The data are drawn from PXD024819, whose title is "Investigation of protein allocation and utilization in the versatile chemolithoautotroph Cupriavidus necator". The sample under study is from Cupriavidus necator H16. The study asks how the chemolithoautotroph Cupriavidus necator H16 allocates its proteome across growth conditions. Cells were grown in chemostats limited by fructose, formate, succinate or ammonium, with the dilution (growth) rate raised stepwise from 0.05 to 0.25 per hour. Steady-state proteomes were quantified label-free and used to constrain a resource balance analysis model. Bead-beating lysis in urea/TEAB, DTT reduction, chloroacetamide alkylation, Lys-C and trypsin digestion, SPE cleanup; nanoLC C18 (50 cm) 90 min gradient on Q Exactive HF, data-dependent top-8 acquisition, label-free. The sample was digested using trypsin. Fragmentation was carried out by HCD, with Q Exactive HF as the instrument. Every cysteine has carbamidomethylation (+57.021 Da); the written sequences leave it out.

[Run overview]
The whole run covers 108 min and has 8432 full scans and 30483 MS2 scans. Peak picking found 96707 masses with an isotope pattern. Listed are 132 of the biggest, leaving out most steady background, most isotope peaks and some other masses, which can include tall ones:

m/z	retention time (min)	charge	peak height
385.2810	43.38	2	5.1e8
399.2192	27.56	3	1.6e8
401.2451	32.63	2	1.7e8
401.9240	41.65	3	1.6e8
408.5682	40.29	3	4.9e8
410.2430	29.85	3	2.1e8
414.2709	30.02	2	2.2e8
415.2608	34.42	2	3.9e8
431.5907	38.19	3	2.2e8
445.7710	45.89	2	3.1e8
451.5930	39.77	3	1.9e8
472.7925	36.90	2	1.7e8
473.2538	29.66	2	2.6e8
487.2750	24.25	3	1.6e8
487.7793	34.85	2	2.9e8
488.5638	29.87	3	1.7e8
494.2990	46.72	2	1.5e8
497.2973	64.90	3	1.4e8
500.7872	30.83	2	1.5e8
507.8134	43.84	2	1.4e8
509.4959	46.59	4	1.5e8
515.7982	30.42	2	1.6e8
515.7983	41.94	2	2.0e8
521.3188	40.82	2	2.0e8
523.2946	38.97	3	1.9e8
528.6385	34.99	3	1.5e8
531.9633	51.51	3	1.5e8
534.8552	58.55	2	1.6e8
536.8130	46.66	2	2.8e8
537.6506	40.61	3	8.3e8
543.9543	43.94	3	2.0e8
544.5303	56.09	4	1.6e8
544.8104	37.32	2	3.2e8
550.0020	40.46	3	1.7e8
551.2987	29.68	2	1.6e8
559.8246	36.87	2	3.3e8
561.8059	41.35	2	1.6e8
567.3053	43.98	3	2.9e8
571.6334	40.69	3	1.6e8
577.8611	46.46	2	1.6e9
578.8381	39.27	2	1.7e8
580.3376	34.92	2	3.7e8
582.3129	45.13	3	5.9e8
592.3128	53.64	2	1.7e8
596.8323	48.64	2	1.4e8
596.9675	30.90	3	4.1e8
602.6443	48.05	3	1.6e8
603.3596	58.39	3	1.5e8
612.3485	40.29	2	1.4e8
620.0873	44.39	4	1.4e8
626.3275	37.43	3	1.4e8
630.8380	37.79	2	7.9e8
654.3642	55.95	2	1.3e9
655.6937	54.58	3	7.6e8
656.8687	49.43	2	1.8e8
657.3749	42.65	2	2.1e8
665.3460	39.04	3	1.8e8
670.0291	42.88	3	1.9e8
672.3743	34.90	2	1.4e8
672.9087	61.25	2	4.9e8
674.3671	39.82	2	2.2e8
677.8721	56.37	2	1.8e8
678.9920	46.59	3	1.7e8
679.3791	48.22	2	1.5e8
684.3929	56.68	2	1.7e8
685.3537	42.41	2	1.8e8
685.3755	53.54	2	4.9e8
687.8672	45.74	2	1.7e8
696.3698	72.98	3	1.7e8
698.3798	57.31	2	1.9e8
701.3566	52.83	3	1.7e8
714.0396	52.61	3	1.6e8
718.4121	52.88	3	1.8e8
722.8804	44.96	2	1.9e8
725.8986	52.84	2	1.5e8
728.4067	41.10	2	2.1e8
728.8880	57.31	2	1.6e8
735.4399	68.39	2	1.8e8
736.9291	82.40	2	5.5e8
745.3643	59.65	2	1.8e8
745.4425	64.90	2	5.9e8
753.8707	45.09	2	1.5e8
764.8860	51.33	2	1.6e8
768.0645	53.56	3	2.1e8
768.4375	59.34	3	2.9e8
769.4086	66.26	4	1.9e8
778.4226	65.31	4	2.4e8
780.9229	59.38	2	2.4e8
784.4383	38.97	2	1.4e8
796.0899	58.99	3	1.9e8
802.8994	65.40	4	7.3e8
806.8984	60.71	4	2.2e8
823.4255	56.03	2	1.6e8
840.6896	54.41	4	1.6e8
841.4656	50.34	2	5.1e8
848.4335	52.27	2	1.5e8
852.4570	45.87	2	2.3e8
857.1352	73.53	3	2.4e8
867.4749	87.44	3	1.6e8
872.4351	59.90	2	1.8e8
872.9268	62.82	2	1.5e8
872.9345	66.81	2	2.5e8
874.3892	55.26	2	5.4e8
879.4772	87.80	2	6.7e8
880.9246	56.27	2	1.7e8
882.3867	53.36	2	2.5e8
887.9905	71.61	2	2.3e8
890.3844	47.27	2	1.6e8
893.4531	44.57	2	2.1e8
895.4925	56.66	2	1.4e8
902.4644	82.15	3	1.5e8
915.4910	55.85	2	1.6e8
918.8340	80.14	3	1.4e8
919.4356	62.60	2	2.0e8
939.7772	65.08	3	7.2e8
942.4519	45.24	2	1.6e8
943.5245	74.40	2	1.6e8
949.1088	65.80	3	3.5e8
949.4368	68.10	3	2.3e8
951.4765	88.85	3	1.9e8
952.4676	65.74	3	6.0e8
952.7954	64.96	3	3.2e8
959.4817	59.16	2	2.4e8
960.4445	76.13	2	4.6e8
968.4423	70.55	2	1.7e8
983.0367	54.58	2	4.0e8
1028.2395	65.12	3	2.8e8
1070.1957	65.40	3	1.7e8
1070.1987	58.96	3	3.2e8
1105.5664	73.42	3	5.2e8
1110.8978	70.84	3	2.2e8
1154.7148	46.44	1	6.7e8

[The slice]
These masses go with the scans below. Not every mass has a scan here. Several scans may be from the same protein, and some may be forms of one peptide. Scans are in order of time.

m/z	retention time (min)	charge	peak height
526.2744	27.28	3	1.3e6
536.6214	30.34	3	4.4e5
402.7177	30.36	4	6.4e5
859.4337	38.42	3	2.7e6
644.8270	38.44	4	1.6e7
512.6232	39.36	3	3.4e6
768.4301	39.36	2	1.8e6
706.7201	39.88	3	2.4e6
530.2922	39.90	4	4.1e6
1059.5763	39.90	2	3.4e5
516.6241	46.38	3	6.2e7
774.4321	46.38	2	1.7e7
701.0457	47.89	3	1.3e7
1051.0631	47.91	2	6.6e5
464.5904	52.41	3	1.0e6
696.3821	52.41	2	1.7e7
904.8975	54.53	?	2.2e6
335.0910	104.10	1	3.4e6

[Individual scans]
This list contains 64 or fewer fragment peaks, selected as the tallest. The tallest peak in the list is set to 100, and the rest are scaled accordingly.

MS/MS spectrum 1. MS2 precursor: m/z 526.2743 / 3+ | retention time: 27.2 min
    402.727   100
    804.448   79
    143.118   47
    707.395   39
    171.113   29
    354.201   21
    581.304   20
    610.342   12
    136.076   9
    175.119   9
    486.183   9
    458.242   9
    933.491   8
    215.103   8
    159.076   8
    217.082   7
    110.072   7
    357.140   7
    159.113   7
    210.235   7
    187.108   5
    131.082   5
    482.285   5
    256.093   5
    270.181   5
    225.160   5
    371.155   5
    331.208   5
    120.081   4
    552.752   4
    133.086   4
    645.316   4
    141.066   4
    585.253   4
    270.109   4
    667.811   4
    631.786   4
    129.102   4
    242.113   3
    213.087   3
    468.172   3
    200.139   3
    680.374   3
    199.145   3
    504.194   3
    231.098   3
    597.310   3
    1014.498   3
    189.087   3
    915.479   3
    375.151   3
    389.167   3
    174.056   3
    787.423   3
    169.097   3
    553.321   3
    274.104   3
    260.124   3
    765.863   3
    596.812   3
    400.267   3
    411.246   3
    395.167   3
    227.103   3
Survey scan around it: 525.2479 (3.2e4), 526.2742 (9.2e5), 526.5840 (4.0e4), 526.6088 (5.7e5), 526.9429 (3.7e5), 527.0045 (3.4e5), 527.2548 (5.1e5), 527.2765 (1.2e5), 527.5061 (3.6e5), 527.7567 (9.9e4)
What each peak is: y1 +R = 175.119, y3 +HV = 411.246, y4 +A = 482.285, y5 +A = 553.321, y6 +G = 610.342, y7 +P = 707.395, y7++ = 354.201, y8 +P = 804.448, y8++ = 402.727, y9 +E = 933.491, y12++ +TGT = 596.812, b2 +GL = 171.113, b3 +V = 270.181, y8-NH3 = 787.423, y9-H2O = 915.479, y9-H2O++ = 458.242, y13-H2O++ = 645.316, a2 = 143.118, internal TG-CO = 131.082, internal TG-H2O = 141.066, internal TG = 159.076, internal VD-CO = 187.108, internal DT-CO = 189.087, internal TE-H2O = 213.087, internal VD = 215.103, internal DT = 217.082, internal EP = 227.103, internal TE = 231.098, internal TGT-H2O = 242.113, internal DTG-H2O = 256.093, internal TGT = 260.124, internal DTG = 274.104, internal DTGT = 375.151, internal TGTE = 389.167, imm. H = 110.072, y12++ 13C = 597.310
Best candidate: GLVDTGTEPPGAAHVR
Confidence in the match: 0.99
Could also be: none close
Source protein: Hydrogenase maturation factor HypB (hypB, P31902)

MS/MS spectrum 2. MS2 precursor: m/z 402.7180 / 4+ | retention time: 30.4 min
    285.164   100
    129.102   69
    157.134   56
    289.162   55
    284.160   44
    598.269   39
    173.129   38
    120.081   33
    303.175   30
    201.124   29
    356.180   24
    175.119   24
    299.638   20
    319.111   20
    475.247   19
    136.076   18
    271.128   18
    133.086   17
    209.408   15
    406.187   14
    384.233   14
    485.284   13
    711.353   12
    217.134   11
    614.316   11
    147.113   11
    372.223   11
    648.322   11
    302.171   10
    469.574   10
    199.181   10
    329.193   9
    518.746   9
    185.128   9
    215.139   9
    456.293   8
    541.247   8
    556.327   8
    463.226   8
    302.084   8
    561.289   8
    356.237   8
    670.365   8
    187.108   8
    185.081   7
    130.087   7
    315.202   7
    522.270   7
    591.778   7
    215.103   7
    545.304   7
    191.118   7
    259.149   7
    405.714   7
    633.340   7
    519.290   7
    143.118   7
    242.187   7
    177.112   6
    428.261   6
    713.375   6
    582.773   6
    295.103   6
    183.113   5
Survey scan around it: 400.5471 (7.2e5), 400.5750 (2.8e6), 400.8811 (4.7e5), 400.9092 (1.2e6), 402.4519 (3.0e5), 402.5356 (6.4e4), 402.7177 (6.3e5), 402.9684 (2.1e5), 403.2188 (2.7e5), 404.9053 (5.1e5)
What each peak is: y1 +R = 175.119, y2 +N = 289.162, y4 +HN(+0.98) = 541.247, y4++ = 271.128, y5 +G = 598.269, y5++ = 299.638, y6 +L = 711.353, y6++ = 356.180, y7++ +V = 405.714, y8++ +D = 463.226, y10++ +EQ = 591.778, y11++ +L = 648.322, y12+++ +K = 475.247, b2 +AI = 185.128, y9-NH3++ = 518.746, y10-H2O++ = 582.773, a2 = 157.134
Best candidate: AIKLEQDVLGHN(+0.98)NR
Confidence in the match: 0.95
Could also be: none close
Source protein: Hydrogenase maturation factor HypB (hypB, P31902)

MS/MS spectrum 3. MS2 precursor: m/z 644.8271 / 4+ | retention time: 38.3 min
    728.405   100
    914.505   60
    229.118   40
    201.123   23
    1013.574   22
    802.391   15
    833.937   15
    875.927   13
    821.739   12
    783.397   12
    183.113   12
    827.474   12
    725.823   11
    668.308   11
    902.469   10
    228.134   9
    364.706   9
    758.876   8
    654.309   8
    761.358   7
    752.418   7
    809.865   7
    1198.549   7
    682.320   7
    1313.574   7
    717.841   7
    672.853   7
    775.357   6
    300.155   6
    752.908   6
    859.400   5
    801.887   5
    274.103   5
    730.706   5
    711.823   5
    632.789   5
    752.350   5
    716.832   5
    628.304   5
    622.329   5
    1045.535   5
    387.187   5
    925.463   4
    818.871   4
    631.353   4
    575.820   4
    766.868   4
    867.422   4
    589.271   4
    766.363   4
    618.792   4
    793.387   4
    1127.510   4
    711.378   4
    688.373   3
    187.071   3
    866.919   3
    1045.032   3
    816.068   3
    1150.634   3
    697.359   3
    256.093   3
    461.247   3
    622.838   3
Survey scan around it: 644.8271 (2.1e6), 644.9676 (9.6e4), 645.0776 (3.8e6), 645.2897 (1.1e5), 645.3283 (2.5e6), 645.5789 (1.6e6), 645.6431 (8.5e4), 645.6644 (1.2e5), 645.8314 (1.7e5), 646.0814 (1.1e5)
What each peak is: y4 = 461.247, y6 +GL = 631.353, y7 +P = 728.405, y7++ = 364.706, y8 +V = 827.474, y9 +S = 914.505, y10 +V = 1013.574, y11 +H = 1150.634, y11++ = 575.820, y14++ +GPA = 688.373, y17++ +YGA = 833.937, y18++ +H = 902.469, y21++ +GDL = 1045.032, y22+++ +T = 730.706, y24+++ +AS = 783.397, y25+++ +D = 821.739, b2 +ID = 229.118, b3 +A = 300.155, b4 +S = 387.187, y7-NH3 = 711.378, a2 = 201.123, internal DA = 187.071, internal DAS-H2O = 256.093, internal DAS = 274.103, y21++ 13C = 1045.535
Best candidate: IDASTGDLHYGAGPAHVSVPGLSQAR
Confidence in the match: 0.99
Could also be: none close
Source protein: Hydrogenase maturation factor HypB (hypB, P31902)

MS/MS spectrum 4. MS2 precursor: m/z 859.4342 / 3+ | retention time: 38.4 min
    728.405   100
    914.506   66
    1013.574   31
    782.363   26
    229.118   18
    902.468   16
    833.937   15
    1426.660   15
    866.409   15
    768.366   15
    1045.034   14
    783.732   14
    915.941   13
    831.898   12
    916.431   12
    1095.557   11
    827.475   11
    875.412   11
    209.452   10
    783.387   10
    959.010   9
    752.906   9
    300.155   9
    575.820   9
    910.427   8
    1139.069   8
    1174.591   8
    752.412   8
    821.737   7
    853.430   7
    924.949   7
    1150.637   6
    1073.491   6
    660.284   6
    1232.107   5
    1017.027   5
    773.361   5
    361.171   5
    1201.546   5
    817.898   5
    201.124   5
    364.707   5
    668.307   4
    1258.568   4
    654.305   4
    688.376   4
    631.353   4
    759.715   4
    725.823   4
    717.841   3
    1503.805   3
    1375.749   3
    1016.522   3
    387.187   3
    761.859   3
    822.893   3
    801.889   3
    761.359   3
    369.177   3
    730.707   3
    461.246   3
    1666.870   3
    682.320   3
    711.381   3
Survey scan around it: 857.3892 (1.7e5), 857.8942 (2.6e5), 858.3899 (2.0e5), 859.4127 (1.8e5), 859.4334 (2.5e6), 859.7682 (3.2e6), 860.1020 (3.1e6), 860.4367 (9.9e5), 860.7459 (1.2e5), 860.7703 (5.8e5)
The same neutral mass as scan 3, at another charge and at about the same time. The peaks in common include that scan's y10, y11, y11++, y14++, y17++, y18++, y21++ and y25+++.
What each peak is: y4 = 461.246, y6 +GL = 631.353, y7 +P = 728.405, y7++ = 364.707, y8 +V = 827.475, y9 +S = 914.506, y10 +V = 1013.574, y11 +H = 1150.637, y11++ = 575.820, y14 +GPA = 1375.749, y14++ = 688.376, y16 +GA = 1503.805, y16++ = 752.412, y17 +Y = 1666.870, y17++ = 833.937, y18++ +H = 902.468, y19++ +L = 959.010, y20++ +D = 1016.522, y21++ +G = 1045.034, y22++ +T = 1095.557, y23++ +S = 1139.069, y23+++ = 759.715, y24++ +A = 1174.591, y25++ +D = 1232.107, y25+++ = 821.737, b2 +ID = 229.118, b3 +A = 300.155, b4 +S = 387.187, b7 +TGD = 660.284, b8 +L = 773.361, b9 +H = 910.427, b10 +Y = 1073.491, b12 +GA = 1201.546, b13 +G = 1258.568, b15 +PA = 1426.660, b16++ +H = 782.363, b17++ +V = 831.898, b18++ +S = 875.412, b19++ +V = 924.949, y7-NH3 = 711.381, b4-H2O = 369.177, b17-H2O++ = 822.893, b18-H2O++ = 866.409, b19-H2O++ = 915.941, a2 = 201.124, parent-H2O+++ = 853.430, y20++ 13C = 1017.027
Best candidate: IDASTGDLHYGAGPAHVSVPGLSQAR
Confidence in the match: 0.99
Could also be: none close
Source protein: Hydrogenase maturation factor HypB (hypB, P31902)

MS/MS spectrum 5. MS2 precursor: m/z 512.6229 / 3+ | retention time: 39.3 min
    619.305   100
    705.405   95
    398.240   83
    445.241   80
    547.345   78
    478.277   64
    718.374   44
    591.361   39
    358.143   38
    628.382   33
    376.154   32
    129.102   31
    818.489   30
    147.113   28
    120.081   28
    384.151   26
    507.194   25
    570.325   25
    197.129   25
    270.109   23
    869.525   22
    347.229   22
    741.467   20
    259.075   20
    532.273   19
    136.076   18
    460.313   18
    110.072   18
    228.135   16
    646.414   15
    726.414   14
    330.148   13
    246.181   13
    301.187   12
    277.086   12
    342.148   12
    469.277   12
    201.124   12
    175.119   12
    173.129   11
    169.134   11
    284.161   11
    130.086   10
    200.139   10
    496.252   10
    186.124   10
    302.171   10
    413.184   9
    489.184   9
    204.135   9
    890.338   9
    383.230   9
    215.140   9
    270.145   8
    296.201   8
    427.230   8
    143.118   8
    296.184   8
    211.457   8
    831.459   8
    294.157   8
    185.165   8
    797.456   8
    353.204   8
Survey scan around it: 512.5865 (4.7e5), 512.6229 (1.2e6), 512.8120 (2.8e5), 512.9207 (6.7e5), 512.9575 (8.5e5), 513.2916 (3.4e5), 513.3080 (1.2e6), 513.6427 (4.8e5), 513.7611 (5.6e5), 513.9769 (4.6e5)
What each peak is: y1 +K = 147.113, y2 +G = 204.135, y5 +PGS = 445.241, y6 +S = 532.273, y7 +S = 619.305, y8 +V = 718.374, y9 +L = 831.459, b3 +HGV = 294.157, b5 +LA = 478.277, b6 +L = 591.361, b6++ = 296.184, b7 +N = 705.405, b7++ = 353.204, b8 +L = 818.489, y1-H2O = 129.102, y1-NH3 = 130.086, y2-H2O = 186.124, y5-H2O = 427.230, imm. H = 110.072
Best candidate: HGVLALNLVSSPGSGK
Confidence in the match: 0.99
Could also be: none close
Source protein: Hydrogenase maturation factor HypB (hypB, P31902)

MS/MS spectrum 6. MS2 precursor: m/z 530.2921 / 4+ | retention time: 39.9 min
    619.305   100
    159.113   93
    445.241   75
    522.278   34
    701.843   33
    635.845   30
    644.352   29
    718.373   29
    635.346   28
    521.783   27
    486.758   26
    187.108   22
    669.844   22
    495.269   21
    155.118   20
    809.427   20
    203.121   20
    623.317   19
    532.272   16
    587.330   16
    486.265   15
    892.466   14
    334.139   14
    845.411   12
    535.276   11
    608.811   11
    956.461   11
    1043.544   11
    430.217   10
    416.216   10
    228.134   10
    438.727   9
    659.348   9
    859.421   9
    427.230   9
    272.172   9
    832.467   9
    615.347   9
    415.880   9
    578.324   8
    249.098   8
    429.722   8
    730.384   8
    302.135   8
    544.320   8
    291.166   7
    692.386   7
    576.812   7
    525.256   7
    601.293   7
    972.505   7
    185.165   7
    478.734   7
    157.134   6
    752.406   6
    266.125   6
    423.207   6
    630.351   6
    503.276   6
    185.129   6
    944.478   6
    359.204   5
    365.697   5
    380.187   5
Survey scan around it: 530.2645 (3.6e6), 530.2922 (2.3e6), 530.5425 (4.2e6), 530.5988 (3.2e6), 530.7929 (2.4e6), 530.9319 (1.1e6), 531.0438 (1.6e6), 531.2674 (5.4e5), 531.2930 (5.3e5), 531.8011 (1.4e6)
Compared with scan 5, this peptide measures about 582.29 Da heavier. The peaks in common include that scan's y5, y6, y7 and y8. Moved by the same mass, divided by the ion's charge: that scan's b6++ to 587.330 (b11++ here), b7++ to 644.352 (b12++ here).
What each peak is: y3 +SGK = 291.166, y5 +PG = 445.241, y6 +S = 532.272, y7 +S = 619.305, y8 +V = 718.373, b2 +QH = 266.125, b8++ = 438.727, b9++ +L = 495.269, b11++ +AL = 587.330, b12++ +N = 644.352, y2-NH3 = 187.108, y5-H2O = 427.230, y7-H2O = 601.293, b2-NH3 = 249.098, b7-H2O++ = 380.187, b8-NH3 = 859.421, b8-H2O++ = 429.722, b8-NH3++ = 430.217, b9-NH3 = 972.505, b9-H2O++ = 486.265, b9-NH3++ = 486.758, b10-NH3 = 1043.544, b10-H2O++ = 521.783, b10-NH3++ = 522.278, b11-H2O++ = 578.324, b12-H2O++ = 635.346, b12-NH3++ = 635.845, b13-NH3++ = 692.386, internal LA-CO = 157.134, internal LA = 185.129, internal LN = 228.134
Best candidate: QHFVAHGVLALNLVSSPGSGK
Confidence in the match: 0.99
Could also be: none close
Source protein: Hydrogenase maturation factor HypB (hypB, P31902)
Apparently also in the isolation window: SVDAFLM(+15.99)GHTELPR [z=3] - y2 = 272.172, b3 = 302.135, y5 = 615.347, y6 = 752.406, y7 = 809.427, y8 = 956.461

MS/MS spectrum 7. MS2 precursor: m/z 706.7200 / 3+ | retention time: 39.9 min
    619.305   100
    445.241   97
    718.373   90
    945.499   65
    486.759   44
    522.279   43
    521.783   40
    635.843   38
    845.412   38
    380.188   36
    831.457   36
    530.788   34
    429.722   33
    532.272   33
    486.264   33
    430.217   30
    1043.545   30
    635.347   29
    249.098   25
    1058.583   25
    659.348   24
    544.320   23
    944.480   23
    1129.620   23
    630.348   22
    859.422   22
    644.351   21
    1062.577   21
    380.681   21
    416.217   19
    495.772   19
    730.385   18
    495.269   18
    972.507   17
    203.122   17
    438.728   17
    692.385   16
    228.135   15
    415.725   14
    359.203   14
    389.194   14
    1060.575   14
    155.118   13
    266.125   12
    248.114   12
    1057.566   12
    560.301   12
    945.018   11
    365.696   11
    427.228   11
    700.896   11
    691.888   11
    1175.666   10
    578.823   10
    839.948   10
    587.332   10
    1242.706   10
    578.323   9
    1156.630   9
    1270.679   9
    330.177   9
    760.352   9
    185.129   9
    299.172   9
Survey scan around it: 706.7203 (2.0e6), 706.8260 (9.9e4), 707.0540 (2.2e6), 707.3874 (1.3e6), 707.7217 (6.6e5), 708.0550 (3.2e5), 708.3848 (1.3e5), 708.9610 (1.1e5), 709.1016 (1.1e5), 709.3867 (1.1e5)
Same neutral mass as scan 6, in a different charge state and at about the same time. The peaks in common include that scan's b8++, b9++, b11++, b12++, y5, y6, y7 and y8.
What each peak is: y5 = 445.241, y6 +S = 532.272, y7 +S = 619.305, y8 +V = 718.373, y9 +L = 831.457, y10 +N = 945.499, y11 +L = 1058.583, y12 +A = 1129.620, y13 +L = 1242.706, b2 +QH = 266.125, b7++ = 389.194, b8++ +V = 438.728, b9++ +L = 495.269, b10 +A = 1060.575, b10++ = 530.788, b11++ +L = 587.332, b12++ +N = 644.351, b13++ +L = 700.896, y4-H2O = 330.177, y5-H2O = 427.228, b2-H2O = 248.114, b2-NH3 = 249.098, b7-NH3 = 760.352, b7-H2O++ = 380.188, b7-NH3++ = 380.681, b8-NH3 = 859.422, b8-H2O++ = 429.722, b8-NH3++ = 430.217, b9-NH3 = 972.507, b9-H2O++ = 486.264, b9-NH3++ = 486.759, b10-NH3 = 1043.545, b10-H2O++ = 521.783, b10-NH3++ = 522.279, b11-NH3 = 1156.630, b11-H2O++ = 578.323, b11-NH3++ = 578.823, b12-NH3 = 1270.679, b12-H2O++ = 635.347, b12-NH3++ = 635.843, b13-H2O++ = 691.888, b13-NH3++ = 692.385, internal LA = 185.129, internal LN = 228.135, internal ALN = 299.172, b9++ 13C = 495.772
Best candidate: QHFVAHGVLALNLVSSPGSGK
Confidence in the match: 0.99
Could also be: none close
Source protein: Hydrogenase maturation factor HypB (hypB, P31902)

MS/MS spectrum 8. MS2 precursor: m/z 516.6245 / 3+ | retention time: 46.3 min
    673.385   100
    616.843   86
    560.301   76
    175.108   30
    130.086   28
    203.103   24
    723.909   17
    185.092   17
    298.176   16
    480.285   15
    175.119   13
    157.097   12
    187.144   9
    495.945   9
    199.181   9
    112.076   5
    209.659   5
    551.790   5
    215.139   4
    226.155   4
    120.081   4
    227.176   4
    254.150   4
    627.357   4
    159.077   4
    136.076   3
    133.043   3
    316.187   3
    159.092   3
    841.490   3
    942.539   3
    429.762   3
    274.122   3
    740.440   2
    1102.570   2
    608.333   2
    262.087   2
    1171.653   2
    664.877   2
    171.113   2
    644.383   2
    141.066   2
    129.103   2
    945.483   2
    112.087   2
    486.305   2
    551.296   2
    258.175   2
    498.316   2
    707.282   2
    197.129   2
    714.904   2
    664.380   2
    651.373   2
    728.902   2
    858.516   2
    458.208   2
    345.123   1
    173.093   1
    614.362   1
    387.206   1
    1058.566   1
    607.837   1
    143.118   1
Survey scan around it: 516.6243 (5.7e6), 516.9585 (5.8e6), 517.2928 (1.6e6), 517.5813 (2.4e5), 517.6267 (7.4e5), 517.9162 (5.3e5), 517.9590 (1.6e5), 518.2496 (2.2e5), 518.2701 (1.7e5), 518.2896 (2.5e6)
What each peak is: y1 +R = 175.119, y4++ +ALR = 258.175, y5 +E = 644.383, y7 +TI = 858.516, y7++ = 429.762, y8++ +T = 480.285, y9++ +C = 560.301, y10++ +L = 616.843, y11++ +L = 673.385, y12++ +T = 723.909, b2 +TT = 203.103, b3 +L = 316.187, y4-NH3 = 498.316, y5-NH3 = 627.357, y6-NH3 = 740.440, y7-NH3 = 841.490, y8-NH3 = 942.539, y9-NH3 = 1102.570, y9-H2O++ = 551.296, y9-NH3++ = 551.790, y10-H2O++ = 607.837, y10-NH3++ = 608.333, y11-H2O++ = 664.380, y11-NH3++ = 664.877, y12-H2O++ = 714.904, b2-H2O = 185.092, b3-H2O = 298.176, a2 = 175.108, internal TL-CO = 187.144, internal TL-H2O = 197.129, internal LL-CO = 199.181, internal TL = 215.139, internal LL = 227.176, internal CT = 262.087, internal LC = 274.122, internal LLC = 387.206, imm. R-NH3 = 112.087, imm. C(cam) = 133.043
Best candidate: TTLLCTTIEALRR
Confidence in the match: 0.99
Could also be: none close
Source protein: Hydrogenase maturation factor HypB (hypB, P31902)

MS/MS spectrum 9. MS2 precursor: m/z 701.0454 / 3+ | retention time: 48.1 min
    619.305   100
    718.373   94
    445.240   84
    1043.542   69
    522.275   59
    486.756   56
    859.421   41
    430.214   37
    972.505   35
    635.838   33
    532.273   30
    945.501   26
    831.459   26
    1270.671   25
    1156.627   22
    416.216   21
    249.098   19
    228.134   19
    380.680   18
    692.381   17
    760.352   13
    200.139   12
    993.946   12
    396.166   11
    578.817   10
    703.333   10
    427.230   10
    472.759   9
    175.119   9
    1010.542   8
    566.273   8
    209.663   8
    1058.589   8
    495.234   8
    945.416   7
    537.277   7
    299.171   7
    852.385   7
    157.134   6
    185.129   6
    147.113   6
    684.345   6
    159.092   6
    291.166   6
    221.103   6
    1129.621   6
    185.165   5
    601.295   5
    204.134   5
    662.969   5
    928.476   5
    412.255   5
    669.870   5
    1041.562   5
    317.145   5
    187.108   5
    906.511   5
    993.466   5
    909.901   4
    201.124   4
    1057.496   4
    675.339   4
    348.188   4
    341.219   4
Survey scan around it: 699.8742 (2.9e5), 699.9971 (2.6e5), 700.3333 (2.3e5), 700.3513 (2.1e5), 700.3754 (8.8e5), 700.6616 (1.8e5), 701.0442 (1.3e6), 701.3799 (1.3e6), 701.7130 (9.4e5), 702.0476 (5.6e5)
Compared with scan 7, this peptide measures about 17.02 Da lighter. The peaks in common include scan 7's y5, y6, y7, y8, y9, y10, y11 and y12. Shifted by that mass, divided by the ion's charge: that scan's b2 to 249.098, b7++ to 380.680, b8++ to 430.214, b9++ to 486.756, b10 to 1043.542.
What each peak is: y1 +K = 147.113, y2 +G = 204.134, y3 +S = 291.166, y4 +G = 348.188, y5 +P = 445.240, y6 +S = 532.273, y7 +S = 619.305, y8 +V = 718.373, y9 +L = 831.459, y10 +N = 945.501, y11 +L = 1058.589, y12 +A = 1129.621, b2 +(-17.03)-QH = 249.098, b3 +F = 396.166, b4 +V = 495.234, b5 +A = 566.273, b6 +H = 703.333, b7 +G = 760.352, b7++ = 380.680, b8 +V = 859.421, b8++ = 430.214, b9 +L = 972.505, b9++ = 486.756, b10 +A = 1043.542, b10++ = 522.275, b11 +L = 1156.627, b11++ = 578.817, b12 +N = 1270.671, b12++ = 635.838, b13++ +L = 692.381, y2-NH3 = 187.108, y5-H2O = 427.230, y7-H2O = 601.295, y10-NH3 = 928.476, y11-NH3 = 1041.562, a2 = 221.103, a6 = 675.339, internal LA-CO = 157.134, internal LA = 185.129, internal LN-CO = 200.139, internal LN = 228.134, internal ALN = 299.171, internal LNL = 341.219, internal LALN = 412.255
Best candidate: (-17.03)-QHFVAHGVLALNLVSSPGSGK
Confidence in the match: 0.99
Could also be: none close
Source protein: Hydrogenase maturation factor HypB (hypB, P31902)

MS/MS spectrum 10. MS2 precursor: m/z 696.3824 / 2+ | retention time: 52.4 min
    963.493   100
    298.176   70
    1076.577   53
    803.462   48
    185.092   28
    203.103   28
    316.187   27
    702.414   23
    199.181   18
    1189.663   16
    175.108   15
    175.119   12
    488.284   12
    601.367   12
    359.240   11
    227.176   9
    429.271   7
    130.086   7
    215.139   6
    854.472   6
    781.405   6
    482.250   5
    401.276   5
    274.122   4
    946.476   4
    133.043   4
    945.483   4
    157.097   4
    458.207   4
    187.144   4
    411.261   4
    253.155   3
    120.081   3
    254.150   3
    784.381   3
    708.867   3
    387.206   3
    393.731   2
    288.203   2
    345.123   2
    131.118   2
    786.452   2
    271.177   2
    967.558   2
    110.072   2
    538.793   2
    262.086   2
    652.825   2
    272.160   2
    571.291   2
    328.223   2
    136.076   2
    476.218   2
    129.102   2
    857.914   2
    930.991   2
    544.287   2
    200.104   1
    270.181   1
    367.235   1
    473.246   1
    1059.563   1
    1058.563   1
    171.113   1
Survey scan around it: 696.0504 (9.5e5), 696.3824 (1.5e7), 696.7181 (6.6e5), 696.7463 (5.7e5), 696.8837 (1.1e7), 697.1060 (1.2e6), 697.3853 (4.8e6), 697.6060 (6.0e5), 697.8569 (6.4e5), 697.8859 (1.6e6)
Against scan 8, the neutral mass is about 156.10 Da lighter. The peaks in common include that scan's b2, b3 and y1. Moved by the same mass, divided by the ion's charge: that scan's y5 to 488.284 (y4 here), y7 to 702.414 (y6 here), y9++ to 482.250 (y8++ here), y10++ to 538.793 (y9++ here).
What each peak is: y1 +R = 175.119, y2 +L = 288.203, y3 +A = 359.240, y4 +E = 488.284, y5 +I = 601.367, y6 +T = 702.414, y7 +T = 803.462, y8 +C = 963.493, y8++ = 482.250, y9 +L = 1076.577, y9++ = 538.793, y10 +L = 1189.663, b2 +TT = 203.103, b3 +L = 316.187, b4 +L = 429.271, y2-NH3 = 271.177, y8-H2O = 945.483, y8-NH3 = 946.476, y8-H2O++ = 473.246, y9-H2O = 1058.563, b2-H2O = 185.092, b3-H2O = 298.176, b4-H2O = 411.261, b5-H2O = 571.291, a2 = 175.108, a4 = 401.276, internal TL-CO = 187.144, internal LL-CO = 199.181, internal TL = 215.139, internal LL = 227.176, internal CT = 262.086, internal LC = 274.122, internal TLL = 328.223, internal LLC = 387.206, internal LCTT = 476.218, imm. C(cam) = 133.043, y9-H2O 13C = 1059.563
Best candidate: TTLLCTTIEALR
Confidence in the match: 0.99
Could also be: none close
Source protein: Hydrogenase maturation factor HypB (hypB, P31902)

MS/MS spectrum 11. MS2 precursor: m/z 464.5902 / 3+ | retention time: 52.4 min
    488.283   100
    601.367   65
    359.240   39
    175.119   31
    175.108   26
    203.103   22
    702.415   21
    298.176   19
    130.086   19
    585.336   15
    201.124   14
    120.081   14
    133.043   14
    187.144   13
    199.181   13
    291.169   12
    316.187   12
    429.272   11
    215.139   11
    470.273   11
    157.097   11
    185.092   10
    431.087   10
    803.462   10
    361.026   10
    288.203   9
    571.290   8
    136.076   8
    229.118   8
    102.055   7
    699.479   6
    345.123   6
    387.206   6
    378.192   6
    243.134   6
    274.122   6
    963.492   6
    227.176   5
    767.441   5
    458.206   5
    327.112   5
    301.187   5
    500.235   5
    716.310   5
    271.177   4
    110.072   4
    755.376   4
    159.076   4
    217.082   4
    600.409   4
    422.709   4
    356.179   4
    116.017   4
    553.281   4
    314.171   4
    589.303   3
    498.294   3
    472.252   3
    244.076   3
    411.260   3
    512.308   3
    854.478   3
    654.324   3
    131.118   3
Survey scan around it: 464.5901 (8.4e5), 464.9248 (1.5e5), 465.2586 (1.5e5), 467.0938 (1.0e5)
Same neutral mass as scan 10, in a different charge state and at about the same time. Recurring here: that scan's y1, y2, y3, y4, y5, y6, y7 and y8.
What each peak is: y1 +R = 175.119, y2 +L = 288.203, y3 +A = 359.240, y4 +E = 488.283, y5 +I = 601.367, y5++ = 301.187, y6 +T = 702.415, y7 +T = 803.462, y8 +C = 963.492, b2 +TT = 203.103, b3 +L = 316.187, b4 +L = 429.272, b5 +C = 589.303, y2-NH3 = 271.177, y4-H2O = 470.273, b2-H2O = 185.092, b3-H2O = 298.176, b4-H2O = 411.260, b5-H2O = 571.290, a2 = 175.108, internal TL-CO = 187.144, internal LL-CO = 199.181, internal TL = 215.139, internal LL = 227.176, internal IE = 243.134, internal LC = 274.122, internal IEA = 314.171, internal LLC = 387.206, imm. E = 102.055, imm. C(cam) = 133.043
Best candidate: TTLLCTTIEALR
Confidence in the match: 0.99
Could also be: none close
Source protein: Hydrogenase maturation factor HypB (hypB, P31902)

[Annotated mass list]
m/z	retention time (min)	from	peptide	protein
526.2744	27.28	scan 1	GLVDTGTEPPGAAHVR	hypB
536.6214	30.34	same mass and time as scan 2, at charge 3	AIKLEQDVLGHN(+0.98)NR	hypB
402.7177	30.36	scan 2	AIKLEQDVLGHN(+0.98)NR	hypB
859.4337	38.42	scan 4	IDASTGDLHYGAGPAHVSVPGLSQAR	hypB
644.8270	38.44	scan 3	IDASTGDLHYGAGPAHVSVPGLSQAR	hypB
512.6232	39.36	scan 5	HGVLALNLVSSPGSGK	hypB
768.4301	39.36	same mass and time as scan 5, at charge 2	HGVLALNLVSSPGSGK	hypB
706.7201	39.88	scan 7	QHFVAHGVLALNLVSSPGSGK	hypB
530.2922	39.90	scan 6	QHFVAHGVLALNLVSSPGSGK	hypB
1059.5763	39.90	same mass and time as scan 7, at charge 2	QHFVAHGVLALNLVSSPGSGK	hypB
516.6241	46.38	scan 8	TTLLCTTIEALRR	hypB
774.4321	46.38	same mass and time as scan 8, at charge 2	TTLLCTTIEALRR	hypB
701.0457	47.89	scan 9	(-17.03)-QHFVAHGVLALNLVSSPGSGK	hypB
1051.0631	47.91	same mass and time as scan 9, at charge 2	(-17.03)-QHFVAHGVLALNLVSSPGSGK	hypB
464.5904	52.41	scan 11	TTLLCTTIEALR	hypB
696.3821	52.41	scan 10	TTLLCTTIEALR	hypB
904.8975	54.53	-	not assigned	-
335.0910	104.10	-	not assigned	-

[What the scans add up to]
- Scans 1, 2, 3, 4, 5, 6, 7, 8, 9, 10 and 11: 7 peptides of Hydrogenase maturation factor HypB (hypB, P31902). These scans cover residues 28-83 and 90-123 of its 361 residues.